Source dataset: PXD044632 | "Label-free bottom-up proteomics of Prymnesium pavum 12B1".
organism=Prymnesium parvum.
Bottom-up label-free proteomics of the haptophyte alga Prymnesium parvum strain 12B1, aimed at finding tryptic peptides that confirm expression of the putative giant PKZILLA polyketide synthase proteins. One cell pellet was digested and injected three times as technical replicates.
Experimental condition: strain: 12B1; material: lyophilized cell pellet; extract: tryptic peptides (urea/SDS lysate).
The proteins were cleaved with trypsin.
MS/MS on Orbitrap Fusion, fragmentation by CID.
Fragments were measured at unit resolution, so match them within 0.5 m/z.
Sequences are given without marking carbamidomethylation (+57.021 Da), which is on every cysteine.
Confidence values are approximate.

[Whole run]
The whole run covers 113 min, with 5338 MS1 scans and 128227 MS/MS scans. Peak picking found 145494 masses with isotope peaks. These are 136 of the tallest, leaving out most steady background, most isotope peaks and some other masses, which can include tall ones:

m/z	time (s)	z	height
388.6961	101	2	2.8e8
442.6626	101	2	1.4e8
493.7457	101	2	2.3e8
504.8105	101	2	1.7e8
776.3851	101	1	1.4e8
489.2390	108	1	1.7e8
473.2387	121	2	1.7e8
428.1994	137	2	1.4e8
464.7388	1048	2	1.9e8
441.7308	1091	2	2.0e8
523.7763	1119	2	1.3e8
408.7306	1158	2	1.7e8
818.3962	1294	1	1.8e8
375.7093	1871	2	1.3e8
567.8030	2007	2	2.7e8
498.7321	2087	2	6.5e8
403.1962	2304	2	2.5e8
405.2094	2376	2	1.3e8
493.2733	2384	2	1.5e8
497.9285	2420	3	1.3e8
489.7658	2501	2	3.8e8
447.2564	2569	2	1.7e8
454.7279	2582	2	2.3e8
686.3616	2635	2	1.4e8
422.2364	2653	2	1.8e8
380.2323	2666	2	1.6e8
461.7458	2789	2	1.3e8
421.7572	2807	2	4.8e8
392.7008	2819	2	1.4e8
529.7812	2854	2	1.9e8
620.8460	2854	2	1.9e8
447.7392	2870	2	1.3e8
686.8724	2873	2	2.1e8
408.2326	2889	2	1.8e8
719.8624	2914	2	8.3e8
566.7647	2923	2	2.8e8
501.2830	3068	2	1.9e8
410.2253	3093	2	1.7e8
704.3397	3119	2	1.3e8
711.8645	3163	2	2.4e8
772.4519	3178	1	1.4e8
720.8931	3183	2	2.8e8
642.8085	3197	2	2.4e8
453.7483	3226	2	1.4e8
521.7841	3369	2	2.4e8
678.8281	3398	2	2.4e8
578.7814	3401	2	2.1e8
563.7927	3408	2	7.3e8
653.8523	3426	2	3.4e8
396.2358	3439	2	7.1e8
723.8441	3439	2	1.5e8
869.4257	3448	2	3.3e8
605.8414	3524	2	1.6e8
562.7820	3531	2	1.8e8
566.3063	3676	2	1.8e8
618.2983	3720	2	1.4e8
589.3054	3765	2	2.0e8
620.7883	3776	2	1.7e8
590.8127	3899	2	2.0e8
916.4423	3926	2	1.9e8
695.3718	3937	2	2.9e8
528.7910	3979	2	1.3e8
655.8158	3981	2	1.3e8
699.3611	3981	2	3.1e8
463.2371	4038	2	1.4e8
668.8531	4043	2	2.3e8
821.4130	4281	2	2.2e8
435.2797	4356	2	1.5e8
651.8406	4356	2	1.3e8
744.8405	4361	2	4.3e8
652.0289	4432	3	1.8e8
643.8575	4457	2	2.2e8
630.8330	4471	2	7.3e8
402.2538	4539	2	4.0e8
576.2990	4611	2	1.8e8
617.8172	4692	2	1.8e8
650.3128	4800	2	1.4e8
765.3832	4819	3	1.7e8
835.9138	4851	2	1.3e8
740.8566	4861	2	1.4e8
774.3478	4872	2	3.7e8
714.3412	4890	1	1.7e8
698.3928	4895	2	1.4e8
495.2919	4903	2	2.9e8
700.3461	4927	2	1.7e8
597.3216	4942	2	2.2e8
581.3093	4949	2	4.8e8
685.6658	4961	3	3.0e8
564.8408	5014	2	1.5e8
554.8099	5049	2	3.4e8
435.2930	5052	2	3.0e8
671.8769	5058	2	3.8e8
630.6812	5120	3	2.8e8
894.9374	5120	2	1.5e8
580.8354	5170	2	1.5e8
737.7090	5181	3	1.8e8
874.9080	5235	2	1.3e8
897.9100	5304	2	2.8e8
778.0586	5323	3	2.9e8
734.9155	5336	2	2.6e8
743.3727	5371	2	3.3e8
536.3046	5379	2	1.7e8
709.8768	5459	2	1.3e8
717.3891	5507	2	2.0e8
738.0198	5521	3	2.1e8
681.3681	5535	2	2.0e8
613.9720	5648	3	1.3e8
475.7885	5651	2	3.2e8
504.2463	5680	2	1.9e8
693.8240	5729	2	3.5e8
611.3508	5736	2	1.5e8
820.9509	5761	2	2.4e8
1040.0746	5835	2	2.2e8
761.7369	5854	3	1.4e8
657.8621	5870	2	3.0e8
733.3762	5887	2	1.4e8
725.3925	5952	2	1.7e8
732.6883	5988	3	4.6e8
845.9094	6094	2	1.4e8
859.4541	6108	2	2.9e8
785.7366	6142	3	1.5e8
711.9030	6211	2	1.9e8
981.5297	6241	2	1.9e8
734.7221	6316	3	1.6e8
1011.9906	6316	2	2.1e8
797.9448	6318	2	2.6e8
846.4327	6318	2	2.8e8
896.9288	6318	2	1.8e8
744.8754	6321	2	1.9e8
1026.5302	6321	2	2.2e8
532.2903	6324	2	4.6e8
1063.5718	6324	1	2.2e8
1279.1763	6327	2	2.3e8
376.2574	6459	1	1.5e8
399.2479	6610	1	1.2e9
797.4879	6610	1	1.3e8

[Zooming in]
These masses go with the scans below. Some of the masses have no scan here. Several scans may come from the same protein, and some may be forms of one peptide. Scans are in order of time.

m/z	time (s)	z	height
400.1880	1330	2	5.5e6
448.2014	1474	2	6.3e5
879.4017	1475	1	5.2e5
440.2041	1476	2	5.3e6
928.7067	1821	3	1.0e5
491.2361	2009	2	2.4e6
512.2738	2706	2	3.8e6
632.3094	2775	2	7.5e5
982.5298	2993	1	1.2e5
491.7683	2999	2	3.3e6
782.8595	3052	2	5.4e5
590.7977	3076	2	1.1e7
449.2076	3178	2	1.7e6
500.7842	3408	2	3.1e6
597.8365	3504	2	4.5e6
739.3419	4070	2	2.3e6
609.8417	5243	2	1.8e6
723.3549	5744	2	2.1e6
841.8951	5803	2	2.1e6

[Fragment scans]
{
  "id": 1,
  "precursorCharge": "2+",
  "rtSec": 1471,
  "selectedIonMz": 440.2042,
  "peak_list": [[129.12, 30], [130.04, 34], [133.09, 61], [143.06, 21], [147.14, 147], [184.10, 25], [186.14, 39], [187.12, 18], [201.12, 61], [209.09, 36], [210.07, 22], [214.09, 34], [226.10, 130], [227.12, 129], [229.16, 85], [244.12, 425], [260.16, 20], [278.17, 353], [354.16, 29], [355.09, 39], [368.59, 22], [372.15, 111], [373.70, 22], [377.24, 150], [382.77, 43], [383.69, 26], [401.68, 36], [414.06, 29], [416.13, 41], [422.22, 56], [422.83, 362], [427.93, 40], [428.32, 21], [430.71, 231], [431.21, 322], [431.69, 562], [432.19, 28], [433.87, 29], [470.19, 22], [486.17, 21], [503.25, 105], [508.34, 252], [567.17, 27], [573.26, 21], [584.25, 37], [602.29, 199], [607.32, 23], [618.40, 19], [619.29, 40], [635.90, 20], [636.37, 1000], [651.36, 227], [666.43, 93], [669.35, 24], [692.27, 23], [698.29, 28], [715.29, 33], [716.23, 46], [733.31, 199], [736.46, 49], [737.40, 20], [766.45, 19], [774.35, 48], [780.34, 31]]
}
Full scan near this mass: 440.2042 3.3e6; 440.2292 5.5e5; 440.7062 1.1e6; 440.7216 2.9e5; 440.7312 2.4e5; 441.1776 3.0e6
Matched peaks: 147.14: y1, 278.17: y2, 377.24: y3, 508.34: y4, 636.37: y5, 244.12: b2, 372.15: b3, 503.25: b4, 602.29: b5, 733.31: b6, 129.12: y1-H2O, 260.16: y2-H2O, 619.29: y5-NH3, 226.10: b2-H2O, 354.16: b3-H2O, 355.09: b3-NH3, 486.17: b4-NH3, 584.25: b5-H2O, 715.29: b6-H2O, 716.23: b6-NH3, 431.69: prec-H2O++
Best hit: DQQMVMK [99%]

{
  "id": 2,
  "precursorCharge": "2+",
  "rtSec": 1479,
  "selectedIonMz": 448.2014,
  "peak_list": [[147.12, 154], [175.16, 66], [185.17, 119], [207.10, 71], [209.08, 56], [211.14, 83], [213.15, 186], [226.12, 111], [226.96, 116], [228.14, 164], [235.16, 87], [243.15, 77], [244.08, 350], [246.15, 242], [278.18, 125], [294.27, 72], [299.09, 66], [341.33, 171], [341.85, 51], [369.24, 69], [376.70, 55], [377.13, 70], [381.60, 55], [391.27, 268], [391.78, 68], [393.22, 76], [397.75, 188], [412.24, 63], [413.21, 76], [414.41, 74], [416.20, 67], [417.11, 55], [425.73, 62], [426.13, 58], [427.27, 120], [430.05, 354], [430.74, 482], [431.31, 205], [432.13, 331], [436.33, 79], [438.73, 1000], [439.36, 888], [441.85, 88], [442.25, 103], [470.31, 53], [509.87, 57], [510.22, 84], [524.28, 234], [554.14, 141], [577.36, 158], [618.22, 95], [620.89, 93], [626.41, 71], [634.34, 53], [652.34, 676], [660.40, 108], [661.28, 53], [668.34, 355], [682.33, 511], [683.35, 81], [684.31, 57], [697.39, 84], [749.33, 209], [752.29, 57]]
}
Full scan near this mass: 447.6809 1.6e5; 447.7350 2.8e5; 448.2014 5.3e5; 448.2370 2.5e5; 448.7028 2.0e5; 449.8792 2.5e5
Against scan 1, this peptide measures about 15.99 Da heavier. The peaks in common include that scan's b2, y1, y2 and y3. Shifted by that mass: that scan's b5 to 618.22, b6 to 749.33, y4 to 524.28, y5 to 652.34.
Matched peaks: 147.12: y1, 278.18: y2, 377.13: y3, 524.28: y4, 652.34: y5, 244.08: b2, 618.22: b5, 749.33: b6, 634.34: y5-H2O, 226.12: b2-H2O, 438.73: prec-H2O++
Best hit: DQQM[+15.9949]VMK [90%] / DQQMVM[+15.9949]K [5%]

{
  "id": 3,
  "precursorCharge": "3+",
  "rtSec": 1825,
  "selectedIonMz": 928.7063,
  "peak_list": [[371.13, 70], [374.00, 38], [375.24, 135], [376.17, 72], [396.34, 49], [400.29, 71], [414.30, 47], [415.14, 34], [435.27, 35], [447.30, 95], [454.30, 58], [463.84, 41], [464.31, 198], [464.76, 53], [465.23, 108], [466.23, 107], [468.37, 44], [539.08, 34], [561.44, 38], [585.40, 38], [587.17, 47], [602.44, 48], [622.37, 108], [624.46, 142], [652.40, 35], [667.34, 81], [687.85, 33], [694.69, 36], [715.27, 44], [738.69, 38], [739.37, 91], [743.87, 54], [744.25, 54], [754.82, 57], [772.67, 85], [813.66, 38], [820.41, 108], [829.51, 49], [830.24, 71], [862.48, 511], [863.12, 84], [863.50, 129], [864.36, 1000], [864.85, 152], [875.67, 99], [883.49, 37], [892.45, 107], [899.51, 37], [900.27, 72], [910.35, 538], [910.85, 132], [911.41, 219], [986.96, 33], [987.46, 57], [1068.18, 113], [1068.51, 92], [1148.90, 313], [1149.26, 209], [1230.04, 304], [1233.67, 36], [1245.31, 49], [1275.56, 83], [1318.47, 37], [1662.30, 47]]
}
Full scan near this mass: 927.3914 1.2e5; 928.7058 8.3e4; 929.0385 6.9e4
Matched peaks: none made
Best hit: unidentified

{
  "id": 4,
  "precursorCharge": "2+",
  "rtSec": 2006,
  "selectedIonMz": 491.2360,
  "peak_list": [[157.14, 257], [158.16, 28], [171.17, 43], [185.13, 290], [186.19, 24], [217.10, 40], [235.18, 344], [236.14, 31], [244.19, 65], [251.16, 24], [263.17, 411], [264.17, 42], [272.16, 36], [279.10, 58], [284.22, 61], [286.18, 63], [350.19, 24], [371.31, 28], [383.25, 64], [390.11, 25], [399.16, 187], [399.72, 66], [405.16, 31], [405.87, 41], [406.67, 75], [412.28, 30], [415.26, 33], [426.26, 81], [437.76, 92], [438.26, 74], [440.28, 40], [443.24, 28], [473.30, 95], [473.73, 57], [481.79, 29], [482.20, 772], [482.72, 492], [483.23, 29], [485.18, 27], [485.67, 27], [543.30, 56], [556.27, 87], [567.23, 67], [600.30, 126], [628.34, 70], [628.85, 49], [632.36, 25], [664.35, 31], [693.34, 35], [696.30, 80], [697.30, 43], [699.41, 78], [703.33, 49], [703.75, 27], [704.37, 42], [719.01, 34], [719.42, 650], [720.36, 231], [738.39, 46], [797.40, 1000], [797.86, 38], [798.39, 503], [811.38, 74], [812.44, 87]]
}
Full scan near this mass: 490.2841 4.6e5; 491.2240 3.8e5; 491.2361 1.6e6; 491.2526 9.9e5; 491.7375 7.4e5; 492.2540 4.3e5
Matched peaks: 244.19: y2, 567.23: y4, 696.30: y5, 797.40: y6, 399.16: y6++, 185.13: b2, 286.18: b3, 415.26: b4, 738.39: b6, 157.14: a2, 482.20: prec-H2O++, 697.30: y5 iso1
Best hit: AITECYPK [95%]

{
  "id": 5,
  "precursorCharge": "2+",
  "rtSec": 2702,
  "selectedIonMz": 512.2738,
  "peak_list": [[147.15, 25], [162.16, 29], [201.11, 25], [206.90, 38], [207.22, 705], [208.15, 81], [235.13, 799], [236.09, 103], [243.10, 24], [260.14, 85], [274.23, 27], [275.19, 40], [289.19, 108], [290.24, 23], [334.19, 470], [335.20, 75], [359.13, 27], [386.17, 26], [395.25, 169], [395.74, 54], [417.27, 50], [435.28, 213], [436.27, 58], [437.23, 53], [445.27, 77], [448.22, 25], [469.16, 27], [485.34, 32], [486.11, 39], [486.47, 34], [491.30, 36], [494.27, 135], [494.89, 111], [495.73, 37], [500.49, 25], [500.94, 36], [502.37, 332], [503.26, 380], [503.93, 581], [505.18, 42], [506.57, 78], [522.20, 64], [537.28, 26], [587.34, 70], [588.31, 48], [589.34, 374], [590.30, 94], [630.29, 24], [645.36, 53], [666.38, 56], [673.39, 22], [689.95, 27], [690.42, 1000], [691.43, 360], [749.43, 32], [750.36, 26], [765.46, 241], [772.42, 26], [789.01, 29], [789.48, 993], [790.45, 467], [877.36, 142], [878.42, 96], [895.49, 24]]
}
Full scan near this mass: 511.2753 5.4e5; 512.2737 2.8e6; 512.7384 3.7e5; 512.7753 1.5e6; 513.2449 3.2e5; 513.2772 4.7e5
Matched peaks: 147.15: y1, 275.19: y2, 445.27: y4, 502.37: y5, 589.34: y6, 690.42: y7, 789.48: y8, 395.25: y8++, 235.13: b2, 334.19: b3, 435.28: b4, 522.20: b5, 749.43: b8, 877.36: b9, 485.34: y5-NH3, 673.39: y7-NH3, 772.42: y8-NH3, 417.27: b4-H2O, 207.22: a2, 494.27: a5, 503.26: prec-H2O++, 436.27: b4 iso1, 590.30: y6 iso1, 691.43: y7 iso1, 790.45: y8 iso1, 878.42: b9 iso1
Best hit: SFVTSGGLQK [99%]

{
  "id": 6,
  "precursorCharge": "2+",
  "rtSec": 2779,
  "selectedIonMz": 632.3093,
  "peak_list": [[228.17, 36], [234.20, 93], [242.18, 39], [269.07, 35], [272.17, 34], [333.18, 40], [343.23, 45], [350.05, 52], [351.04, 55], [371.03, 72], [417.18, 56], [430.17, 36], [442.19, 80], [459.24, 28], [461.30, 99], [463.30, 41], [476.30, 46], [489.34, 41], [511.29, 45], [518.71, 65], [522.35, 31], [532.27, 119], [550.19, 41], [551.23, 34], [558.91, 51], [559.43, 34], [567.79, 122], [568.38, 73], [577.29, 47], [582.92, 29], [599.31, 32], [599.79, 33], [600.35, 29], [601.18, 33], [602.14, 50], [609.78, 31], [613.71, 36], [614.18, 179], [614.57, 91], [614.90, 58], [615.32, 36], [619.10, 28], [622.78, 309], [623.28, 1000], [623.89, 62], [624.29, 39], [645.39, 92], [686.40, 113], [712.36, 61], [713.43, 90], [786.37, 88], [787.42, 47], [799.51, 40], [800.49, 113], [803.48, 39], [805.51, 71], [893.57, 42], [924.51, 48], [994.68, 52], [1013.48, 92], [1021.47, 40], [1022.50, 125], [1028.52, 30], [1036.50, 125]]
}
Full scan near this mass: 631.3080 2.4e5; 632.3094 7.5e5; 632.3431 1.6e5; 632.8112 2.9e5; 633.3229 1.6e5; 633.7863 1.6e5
Matched peaks: 234.20: y2, 333.18: y3, 461.30: y4, 532.27: y5, 645.39: y6, 805.51: y7, 1036.50: y9, 228.17: b2, 459.24: b4, 803.48: b7, 442.19: b4-NH3, 601.18: b5-H2O, 602.14: b5-NH3, 786.37: b7-NH3, 1013.48: b9-NH3, 623.28: prec-H2O++
Best hit: QVCACLAQVSK [99%]

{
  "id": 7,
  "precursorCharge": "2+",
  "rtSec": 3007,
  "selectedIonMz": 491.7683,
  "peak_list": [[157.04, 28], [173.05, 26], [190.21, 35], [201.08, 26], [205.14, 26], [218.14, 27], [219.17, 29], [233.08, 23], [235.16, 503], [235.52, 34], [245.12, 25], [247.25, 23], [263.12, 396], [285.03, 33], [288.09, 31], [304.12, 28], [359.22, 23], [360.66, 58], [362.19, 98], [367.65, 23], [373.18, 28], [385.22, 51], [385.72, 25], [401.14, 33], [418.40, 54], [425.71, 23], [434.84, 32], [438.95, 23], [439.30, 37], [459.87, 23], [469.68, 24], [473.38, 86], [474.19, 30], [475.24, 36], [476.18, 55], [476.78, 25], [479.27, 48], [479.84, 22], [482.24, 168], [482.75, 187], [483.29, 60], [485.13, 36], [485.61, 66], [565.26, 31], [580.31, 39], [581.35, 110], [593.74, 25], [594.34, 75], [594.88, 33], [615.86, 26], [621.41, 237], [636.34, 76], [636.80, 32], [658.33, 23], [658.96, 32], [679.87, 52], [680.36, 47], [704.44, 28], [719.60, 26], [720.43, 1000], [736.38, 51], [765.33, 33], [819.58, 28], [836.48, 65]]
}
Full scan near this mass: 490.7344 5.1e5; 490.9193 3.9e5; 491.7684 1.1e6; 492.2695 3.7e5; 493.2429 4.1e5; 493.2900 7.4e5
Matched peaks: 218.14: y2, 621.41: y5, 720.43: y6, 819.58: y7, 263.12: b2, 362.19: b3, 765.33: b6, 836.48: b7, 245.12: b2-H2O, 473.38: b4-NH3, 235.16: a2, 482.75: prec-H2O++, 474.19: b4-NH3 iso1
Best hit: YVVQQFAK [99%]

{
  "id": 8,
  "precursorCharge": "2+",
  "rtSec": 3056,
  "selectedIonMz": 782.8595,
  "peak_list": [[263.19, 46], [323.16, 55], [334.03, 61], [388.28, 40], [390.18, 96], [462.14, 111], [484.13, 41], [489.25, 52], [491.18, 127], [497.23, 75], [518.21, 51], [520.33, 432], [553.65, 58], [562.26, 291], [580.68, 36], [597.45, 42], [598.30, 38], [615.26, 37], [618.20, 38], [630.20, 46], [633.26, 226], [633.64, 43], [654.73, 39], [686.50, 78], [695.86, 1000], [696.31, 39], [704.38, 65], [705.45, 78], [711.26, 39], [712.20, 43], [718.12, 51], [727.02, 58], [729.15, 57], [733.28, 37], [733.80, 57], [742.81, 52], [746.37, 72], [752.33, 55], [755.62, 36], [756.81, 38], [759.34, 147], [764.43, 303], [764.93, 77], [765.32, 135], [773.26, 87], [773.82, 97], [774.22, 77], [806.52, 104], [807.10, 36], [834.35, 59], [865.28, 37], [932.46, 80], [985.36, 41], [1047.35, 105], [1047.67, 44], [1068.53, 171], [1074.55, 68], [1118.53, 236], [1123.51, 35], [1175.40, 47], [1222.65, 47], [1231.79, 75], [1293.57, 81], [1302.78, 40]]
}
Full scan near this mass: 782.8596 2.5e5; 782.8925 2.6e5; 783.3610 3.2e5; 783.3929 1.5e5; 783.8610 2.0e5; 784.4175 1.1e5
Matched peaks: 390.18: y4, 491.18: y5, 562.26: y6, 704.38: y8, 932.46: y10, 1047.35: y11, 1118.53: y12, 263.19: b2, 334.03: b3, 518.21: b5, 1074.55: b11, 1175.40: b12, 985.36: b10-H2O, 633.26: b6 or y7, 773.82: prec-H2O++
Best hit: MMALADNNAAATGSAR [99%]

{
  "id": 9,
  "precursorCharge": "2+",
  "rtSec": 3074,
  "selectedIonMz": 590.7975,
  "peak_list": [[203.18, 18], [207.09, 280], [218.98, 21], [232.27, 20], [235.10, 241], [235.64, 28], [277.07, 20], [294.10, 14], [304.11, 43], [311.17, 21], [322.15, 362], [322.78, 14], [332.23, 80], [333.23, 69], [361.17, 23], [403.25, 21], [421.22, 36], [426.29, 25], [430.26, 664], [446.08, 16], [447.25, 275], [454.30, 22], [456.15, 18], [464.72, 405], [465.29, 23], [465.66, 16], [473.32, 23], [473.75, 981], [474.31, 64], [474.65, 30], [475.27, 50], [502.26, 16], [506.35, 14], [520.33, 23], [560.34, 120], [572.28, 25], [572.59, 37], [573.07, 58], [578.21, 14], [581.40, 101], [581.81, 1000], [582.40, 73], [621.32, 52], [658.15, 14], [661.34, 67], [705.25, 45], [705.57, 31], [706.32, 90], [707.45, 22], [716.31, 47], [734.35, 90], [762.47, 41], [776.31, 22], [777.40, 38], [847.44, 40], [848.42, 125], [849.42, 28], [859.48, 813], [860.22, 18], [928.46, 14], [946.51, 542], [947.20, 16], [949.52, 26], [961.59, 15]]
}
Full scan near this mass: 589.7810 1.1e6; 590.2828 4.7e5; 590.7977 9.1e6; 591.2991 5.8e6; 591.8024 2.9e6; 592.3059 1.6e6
Matched peaks: 333.23: y3, 447.25: y4, 560.34: y5, 661.34: y6, 762.47: y7, 859.48: y8, 946.51: y9, 473.75: y9++, 235.10: b2, 322.15: b3, 520.33: b5, 621.32: b6, 734.35: b7, 848.42: b8, 949.52: b9, 464.72: y9-H2O++, 304.11: b3-H2O, 502.26: b5-H2O, 716.31: b7-H2O, 207.09: a2, 706.32: a7, 430.26: y8++ or y4-NH3, 581.81: prec-H2O++, 849.42: b8 iso1
Best hit: SFSPTTINTGR [99%]

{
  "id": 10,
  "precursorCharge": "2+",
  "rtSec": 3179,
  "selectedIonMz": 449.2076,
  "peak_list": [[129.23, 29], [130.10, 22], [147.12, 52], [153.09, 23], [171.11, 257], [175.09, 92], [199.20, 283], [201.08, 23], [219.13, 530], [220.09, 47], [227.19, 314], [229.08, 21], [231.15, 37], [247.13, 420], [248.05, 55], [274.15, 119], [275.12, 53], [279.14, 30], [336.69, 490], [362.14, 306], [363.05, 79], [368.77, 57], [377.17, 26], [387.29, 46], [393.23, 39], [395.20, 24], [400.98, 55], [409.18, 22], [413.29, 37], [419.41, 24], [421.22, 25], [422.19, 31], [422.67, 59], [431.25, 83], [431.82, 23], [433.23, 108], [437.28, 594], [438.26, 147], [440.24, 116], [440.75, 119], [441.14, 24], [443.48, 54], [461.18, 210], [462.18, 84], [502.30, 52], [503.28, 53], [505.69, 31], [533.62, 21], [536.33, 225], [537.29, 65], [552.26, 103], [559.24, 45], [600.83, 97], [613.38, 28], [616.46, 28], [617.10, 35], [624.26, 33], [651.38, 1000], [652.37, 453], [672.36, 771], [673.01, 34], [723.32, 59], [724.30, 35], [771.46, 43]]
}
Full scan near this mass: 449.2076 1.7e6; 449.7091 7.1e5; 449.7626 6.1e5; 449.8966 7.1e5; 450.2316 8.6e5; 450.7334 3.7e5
Matched peaks: 175.09: y1, 274.15: y2, 437.28: y3, 536.33: y4, 651.38: y5, 247.13: b2, 362.14: b3, 461.18: b4, 624.26: b5, 723.32: b6, 229.08: b2-H2O, 219.13: a2, 433.23: a4, 440.24: prec-H2O++, 363.05: b3 iso1, 438.26: y3 iso1, 462.18: b4 iso1, 537.29: y4 iso1, 652.37: y5 iso1, 724.30: b6 iso1
Best hit: DMDVYVR [99%]

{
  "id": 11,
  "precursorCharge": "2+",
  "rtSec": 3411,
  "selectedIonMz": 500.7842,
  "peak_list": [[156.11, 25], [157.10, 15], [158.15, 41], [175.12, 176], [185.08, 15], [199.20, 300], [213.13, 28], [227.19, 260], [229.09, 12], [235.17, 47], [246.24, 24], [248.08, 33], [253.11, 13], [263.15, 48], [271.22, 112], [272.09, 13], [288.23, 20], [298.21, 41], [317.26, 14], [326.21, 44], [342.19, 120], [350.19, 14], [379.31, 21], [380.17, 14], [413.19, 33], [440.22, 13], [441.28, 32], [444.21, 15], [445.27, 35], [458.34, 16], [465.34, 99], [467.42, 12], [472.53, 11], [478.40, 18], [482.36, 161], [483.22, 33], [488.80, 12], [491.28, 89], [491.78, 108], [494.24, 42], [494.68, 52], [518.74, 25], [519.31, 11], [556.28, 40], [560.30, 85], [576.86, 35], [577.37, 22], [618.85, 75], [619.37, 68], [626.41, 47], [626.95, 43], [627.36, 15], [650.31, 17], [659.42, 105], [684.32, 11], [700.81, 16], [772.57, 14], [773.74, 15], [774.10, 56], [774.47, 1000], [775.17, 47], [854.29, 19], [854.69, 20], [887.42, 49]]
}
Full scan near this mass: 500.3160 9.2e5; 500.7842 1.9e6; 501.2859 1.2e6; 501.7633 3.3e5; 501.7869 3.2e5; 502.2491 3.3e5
Matched peaks: 445.27: y4, 560.30: y5, 659.42: y6, 774.47: y7, 887.42: y8, 227.19: b2, 342.19: b3, 441.28: b4, 556.28: b5, 199.20: a2, 491.78: prec-H2O++
Best hit: IIDVDQGLK [99%]

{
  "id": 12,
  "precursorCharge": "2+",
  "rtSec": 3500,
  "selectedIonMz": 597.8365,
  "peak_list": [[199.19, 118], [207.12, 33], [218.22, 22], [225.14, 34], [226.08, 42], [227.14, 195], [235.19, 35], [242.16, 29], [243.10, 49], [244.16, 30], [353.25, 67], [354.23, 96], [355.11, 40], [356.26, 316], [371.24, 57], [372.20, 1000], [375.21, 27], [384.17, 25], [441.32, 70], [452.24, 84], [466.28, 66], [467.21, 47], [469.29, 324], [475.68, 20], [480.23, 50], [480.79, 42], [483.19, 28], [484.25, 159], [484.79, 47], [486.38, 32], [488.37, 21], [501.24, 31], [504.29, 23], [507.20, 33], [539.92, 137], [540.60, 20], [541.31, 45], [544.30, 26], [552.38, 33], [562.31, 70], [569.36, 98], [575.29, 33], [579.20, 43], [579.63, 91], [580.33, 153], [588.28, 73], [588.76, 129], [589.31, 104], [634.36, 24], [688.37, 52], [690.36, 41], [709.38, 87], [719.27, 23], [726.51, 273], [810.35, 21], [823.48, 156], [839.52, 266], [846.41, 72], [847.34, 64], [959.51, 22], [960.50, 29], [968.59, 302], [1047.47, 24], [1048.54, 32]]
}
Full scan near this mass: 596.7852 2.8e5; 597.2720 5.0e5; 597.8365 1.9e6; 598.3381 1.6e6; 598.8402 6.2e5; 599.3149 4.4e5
Matched peaks: 218.22: y2, 372.20: y4, 501.24: y5, 726.51: y7, 839.52: y8, 968.59: y9, 484.79: y9++, 541.31: y10++, 227.14: b2, 356.26: b3, 469.29: b4, 823.48: b7, 1048.54: b10, 354.23: y4-H2O, 483.19: y5-H2O, 484.25: y5-NH3, 709.38: y7-NH3, 959.51: b9-H2O, 960.50: b9-NH3, 199.19: a2, 441.32: a4, 569.36: a5, 580.33: b5-NH3 or y6-H2O, 588.76: prec-H2O++
Best hit: ILELQPEPGAK [99%]

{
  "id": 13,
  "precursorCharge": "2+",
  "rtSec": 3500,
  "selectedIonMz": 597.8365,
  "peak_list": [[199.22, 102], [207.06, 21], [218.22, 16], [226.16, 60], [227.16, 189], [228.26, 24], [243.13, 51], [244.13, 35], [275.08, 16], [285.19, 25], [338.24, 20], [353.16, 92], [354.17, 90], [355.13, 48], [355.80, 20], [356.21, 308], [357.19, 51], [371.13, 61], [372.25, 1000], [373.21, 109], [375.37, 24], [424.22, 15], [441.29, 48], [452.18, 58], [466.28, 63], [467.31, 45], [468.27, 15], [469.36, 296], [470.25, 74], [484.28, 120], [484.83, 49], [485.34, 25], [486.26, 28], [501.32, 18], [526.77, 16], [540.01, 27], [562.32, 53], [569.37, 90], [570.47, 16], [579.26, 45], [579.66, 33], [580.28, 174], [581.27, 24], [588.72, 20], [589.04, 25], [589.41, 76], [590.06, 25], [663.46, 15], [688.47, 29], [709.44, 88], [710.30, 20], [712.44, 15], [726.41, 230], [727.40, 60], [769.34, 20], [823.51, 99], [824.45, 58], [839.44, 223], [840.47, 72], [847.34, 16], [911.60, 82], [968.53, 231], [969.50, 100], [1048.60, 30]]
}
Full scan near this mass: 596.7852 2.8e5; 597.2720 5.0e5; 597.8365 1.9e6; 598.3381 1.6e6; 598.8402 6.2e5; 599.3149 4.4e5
Same precursor as scan 12 and at about the same time. Recurring here: that scan's b7, b10, y2, y4, y7, y8, y9 and y9++.
Matched peaks: 218.22: y2, 372.25: y4, 726.41: y7, 839.44: y8, 968.53: y9, 484.83: y9++, 227.16: b2, 356.21: b3, 469.36: b4, 823.51: b7, 1048.60: b10, 484.28: y5-NH3, 709.44: y7-NH3, 338.24: b3-H2O, 199.22: a2, 441.29: a4, 569.37: a5, 580.28: b5-NH3 or y6-H2O, 589.04: prec-H2O++, 357.19: b3 iso1, 373.21: y4 iso1, 470.25: b4 iso1, 710.30: y7-NH3 iso1, 727.40: y7 iso1, 824.45: b7 iso1, 840.47: y8 iso1, 969.50: y9 iso1
Best hit: ILELQPEPGAK [99%]

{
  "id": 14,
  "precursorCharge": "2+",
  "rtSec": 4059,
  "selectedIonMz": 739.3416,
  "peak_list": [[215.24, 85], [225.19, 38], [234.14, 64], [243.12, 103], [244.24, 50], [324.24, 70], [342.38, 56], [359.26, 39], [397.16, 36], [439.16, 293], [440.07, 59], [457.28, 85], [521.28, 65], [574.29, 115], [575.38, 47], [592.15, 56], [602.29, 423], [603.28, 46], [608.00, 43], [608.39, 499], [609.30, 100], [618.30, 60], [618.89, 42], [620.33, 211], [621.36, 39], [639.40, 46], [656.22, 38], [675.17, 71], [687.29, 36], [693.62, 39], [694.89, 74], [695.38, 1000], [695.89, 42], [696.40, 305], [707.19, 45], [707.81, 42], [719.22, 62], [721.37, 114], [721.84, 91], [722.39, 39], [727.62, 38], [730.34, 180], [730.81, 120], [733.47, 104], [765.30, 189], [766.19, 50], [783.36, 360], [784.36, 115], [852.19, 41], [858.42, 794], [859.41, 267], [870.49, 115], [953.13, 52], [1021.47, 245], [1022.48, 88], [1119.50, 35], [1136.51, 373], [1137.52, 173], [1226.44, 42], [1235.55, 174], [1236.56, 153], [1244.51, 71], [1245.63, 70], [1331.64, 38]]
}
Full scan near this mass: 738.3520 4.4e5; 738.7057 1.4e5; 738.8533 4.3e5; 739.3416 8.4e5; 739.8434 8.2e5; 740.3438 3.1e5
Matched peaks: 234.14: y2, 397.16: y3, 608.39: y5, 695.38: y6, 858.42: y7, 1021.47: y8, 1136.51: y9, 1235.55: y10, 618.30: y10++, 243.12: b2, 457.28: b4, 620.33: b5, 783.36: b6, 870.49: b7, 1244.51: b10, 1119.50: y9-NH3, 225.19: b2-H2O, 324.24: b3-H2O, 439.16: b4-H2O, 602.29: b5-H2O, 765.30: b6-H2O, 215.24: a2, 730.34: prec-H2O++, 440.07: b4-H2O iso1, 609.30: y5 iso1, 621.36: b5 iso1, 766.19: b6-H2O iso1, 784.36: b6 iso1, 859.41: y7 iso1, 1022.48: y8 iso1, 1137.52: y9 iso1, 1236.56: y10 iso1, 1245.63: b10 iso1
Best hit: EIVDYYSPNYSK [99%]

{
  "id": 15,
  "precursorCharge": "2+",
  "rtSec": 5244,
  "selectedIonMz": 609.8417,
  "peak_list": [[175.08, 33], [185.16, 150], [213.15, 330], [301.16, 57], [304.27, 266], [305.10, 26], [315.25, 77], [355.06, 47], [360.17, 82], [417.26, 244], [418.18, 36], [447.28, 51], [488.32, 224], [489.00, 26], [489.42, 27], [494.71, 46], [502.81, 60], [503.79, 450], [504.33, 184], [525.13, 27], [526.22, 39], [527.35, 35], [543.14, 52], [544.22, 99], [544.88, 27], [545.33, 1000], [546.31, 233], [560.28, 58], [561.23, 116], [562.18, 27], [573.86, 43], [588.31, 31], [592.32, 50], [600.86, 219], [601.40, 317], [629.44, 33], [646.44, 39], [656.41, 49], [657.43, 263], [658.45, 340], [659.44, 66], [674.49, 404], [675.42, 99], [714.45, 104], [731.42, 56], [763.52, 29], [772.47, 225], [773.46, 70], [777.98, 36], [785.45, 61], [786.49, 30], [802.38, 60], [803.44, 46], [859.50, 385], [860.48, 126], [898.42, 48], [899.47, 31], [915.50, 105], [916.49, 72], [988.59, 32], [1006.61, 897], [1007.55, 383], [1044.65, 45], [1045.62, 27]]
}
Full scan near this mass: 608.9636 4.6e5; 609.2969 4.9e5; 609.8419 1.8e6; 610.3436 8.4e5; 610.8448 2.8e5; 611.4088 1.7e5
Matched peaks: 175.08: y1, 304.27: y2, 417.26: y3, 488.32: y4, 545.33: y5, 658.45: y6, 772.47: y7, 859.50: y8, 1006.61: y9, 503.79: y9++, 213.15: b2, 360.17: b3, 447.28: b4, 561.23: b5, 674.49: b6, 731.42: b7, 802.38: b8, 915.50: b9, 1044.65: b10, 988.59: y9-H2O, 544.22: b5-NH3, 656.41: b6-H2O, 657.43: b6-NH3, 714.45: b7-NH3, 785.45: b8-NH3, 185.16: a2, 646.44: a6, 600.86: prec-H2O++, 418.18: y3 iso1, 546.31: y5 iso1, 562.18: b5 iso1, 659.44: y6 iso1, 675.42: b6 iso1, 773.46: y7 iso1, 786.49: b8-NH3 iso1, 860.48: y8 iso1, 916.49: b9 iso1, 1007.55: y9 iso1, 1045.62: b10 iso1
Best hit: VLFSNLGAIER [99%]

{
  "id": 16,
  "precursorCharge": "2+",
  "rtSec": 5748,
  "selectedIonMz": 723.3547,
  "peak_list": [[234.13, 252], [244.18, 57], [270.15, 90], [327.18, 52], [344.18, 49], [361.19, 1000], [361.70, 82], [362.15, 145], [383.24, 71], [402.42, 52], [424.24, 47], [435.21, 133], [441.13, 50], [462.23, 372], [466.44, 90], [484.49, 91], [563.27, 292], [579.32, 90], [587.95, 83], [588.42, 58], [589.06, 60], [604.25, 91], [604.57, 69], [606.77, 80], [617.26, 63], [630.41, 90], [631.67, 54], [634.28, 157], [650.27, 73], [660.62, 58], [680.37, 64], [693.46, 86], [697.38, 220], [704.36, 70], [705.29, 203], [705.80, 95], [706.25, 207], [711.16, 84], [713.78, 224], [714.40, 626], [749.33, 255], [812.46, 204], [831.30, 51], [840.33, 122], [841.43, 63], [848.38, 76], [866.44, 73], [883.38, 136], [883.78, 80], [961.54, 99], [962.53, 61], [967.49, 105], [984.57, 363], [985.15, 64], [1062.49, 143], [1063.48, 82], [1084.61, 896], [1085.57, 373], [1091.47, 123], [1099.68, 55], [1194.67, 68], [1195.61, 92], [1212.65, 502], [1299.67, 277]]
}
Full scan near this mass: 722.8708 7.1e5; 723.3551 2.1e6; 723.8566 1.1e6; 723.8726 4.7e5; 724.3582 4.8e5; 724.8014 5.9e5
Matched peaks: 234.13: y2, 462.23: y4, 563.27: y5, 634.28: y6, 749.33: y7, 1091.47: y10, 697.38: b6, 812.46: b7, 883.38: b8, 984.57: b9, 1099.68: b10, 1212.65: b11, 1299.67: b12, 617.26: y6-NH3, 680.37: b6-NH3, 866.44: b8-NH3, 967.49: b9-NH3, 1194.67: b11-H2O, 1195.61: b11-NH3, 327.18: a3, 714.40: prec-H2O++
Best hit: QLLDNLDATDLSQ [99%]

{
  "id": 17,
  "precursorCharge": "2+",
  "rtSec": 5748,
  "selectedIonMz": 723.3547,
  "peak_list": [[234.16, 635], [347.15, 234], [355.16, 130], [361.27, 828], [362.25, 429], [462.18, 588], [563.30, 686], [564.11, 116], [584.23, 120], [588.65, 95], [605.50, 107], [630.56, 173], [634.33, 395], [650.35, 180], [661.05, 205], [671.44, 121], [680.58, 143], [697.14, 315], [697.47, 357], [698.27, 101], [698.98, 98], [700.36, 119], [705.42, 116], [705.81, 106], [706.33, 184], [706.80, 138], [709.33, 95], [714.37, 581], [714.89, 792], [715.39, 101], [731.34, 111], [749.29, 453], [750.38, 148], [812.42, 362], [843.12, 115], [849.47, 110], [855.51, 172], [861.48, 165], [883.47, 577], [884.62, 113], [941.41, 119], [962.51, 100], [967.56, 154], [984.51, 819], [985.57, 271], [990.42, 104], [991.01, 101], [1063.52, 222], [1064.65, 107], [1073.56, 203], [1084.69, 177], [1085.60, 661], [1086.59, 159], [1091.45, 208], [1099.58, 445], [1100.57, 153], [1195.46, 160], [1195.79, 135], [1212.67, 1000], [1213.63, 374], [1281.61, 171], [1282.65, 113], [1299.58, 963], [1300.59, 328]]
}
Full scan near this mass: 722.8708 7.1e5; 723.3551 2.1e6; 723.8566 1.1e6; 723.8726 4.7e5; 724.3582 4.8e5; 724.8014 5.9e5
The same precursor as scan 16 and at about the same time. Recurring here: that scan's b11, b12, y2, y4, y5, y6, y7 and y10.
Matched peaks: 234.16: y2, 347.15: y3, 462.18: y4, 563.30: y5, 634.33: y6, 749.29: y7, 1091.45: y10, 355.16: b3, 584.23: b5, 697.47: b6, 812.42: b7, 883.47: b8, 984.51: b9, 1099.58: b10, 1212.67: b11, 1299.58: b12, 731.34: y7-H2O, 967.56: b9-NH3, 1281.61: b12-H2O, 855.51: a8, 714.37: prec-H2O++, 564.11: y5 iso1, 698.27: b6 iso1, 750.38: y7 iso1, 884.62: b8 iso1, 985.57: b9 iso1, 1100.57: b10 iso1, 1213.63: b11 iso1, 1300.59: b12 iso1
Best hit: QLLDNLDATDLSQ [99%]

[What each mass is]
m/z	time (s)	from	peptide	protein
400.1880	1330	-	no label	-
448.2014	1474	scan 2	DQQM[+15.9949]VMK (site uncertain)	Translocon Sec61/SecY plug domain-containing protein (A0AB34JZ29)
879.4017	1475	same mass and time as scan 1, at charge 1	DQQMVMK	Translocon Sec61/SecY plug domain-containing protein (A0AB34JZ29)
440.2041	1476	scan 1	DQQMVMK	Translocon Sec61/SecY plug domain-containing protein (A0AB34JZ29)
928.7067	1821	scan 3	no label	-
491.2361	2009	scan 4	AITECYPK	Sperm-associated antigen 6 (A0AB34JKE8)
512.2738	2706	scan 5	SFVTSGGLQK	Sperm-associated antigen 6 (A0AB34JKE8)
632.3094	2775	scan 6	QVCACLAQVSK	Sperm-associated antigen 6 (A0AB34JKE8)
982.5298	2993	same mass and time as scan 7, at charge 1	YVVQQFAK	Sperm-associated antigen 6 (A0AB34JKE8)
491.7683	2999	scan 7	YVVQQFAK	Sperm-associated antigen 6 (A0AB34JKE8)
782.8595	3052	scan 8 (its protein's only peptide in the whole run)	MMALADNNAAATGSAR	LMBR1 domain-containing protein 2 homolog (A0AB34KBW1) (rests on one peptide)
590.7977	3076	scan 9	SFSPTTINTGR	Translocon Sec61/SecY plug domain-containing protein (A0AB34JZ29)
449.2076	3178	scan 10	DMDVYVR	Sperm-associated antigen 6 (A0AB34JKE8)
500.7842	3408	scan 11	IIDVDQGLK	Translocon Sec61/SecY plug domain-containing protein (A0AB34JZ29)
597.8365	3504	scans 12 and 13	ILELQPEPGAK	Sperm-associated antigen 6 (A0AB34JKE8)
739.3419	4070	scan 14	EIVDYYSPNYSK	Sperm-associated antigen 6 (A0AB34JKE8)
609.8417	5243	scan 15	VLFSNLGAIER	Aspartoacylase (A0AB34K621)
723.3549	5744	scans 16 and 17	QLLDNLDATDLSQ	Sperm-associated antigen 6 (A0AB34JKE8)
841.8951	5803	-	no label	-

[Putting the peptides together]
- Scans 1, 2, 9 and 11: 3 peptides of Translocon Sec61/SecY plug domain-containing protein (AB1Y20_015890, A0AB34JZ29). These scans cover residues 102-110, 199-209 and 400-406 of its 479 residues.
- Scans 4, 5, 6, 7, 10, 12, 13, 14, 16 and 17: 8 peptides of Sperm-associated antigen 6 (AB1Y20_022743, A0AB34JKE8). These scans cover residues 226-236, 260-266, 429-436, 447-467 and 474-506 of its 506 residues.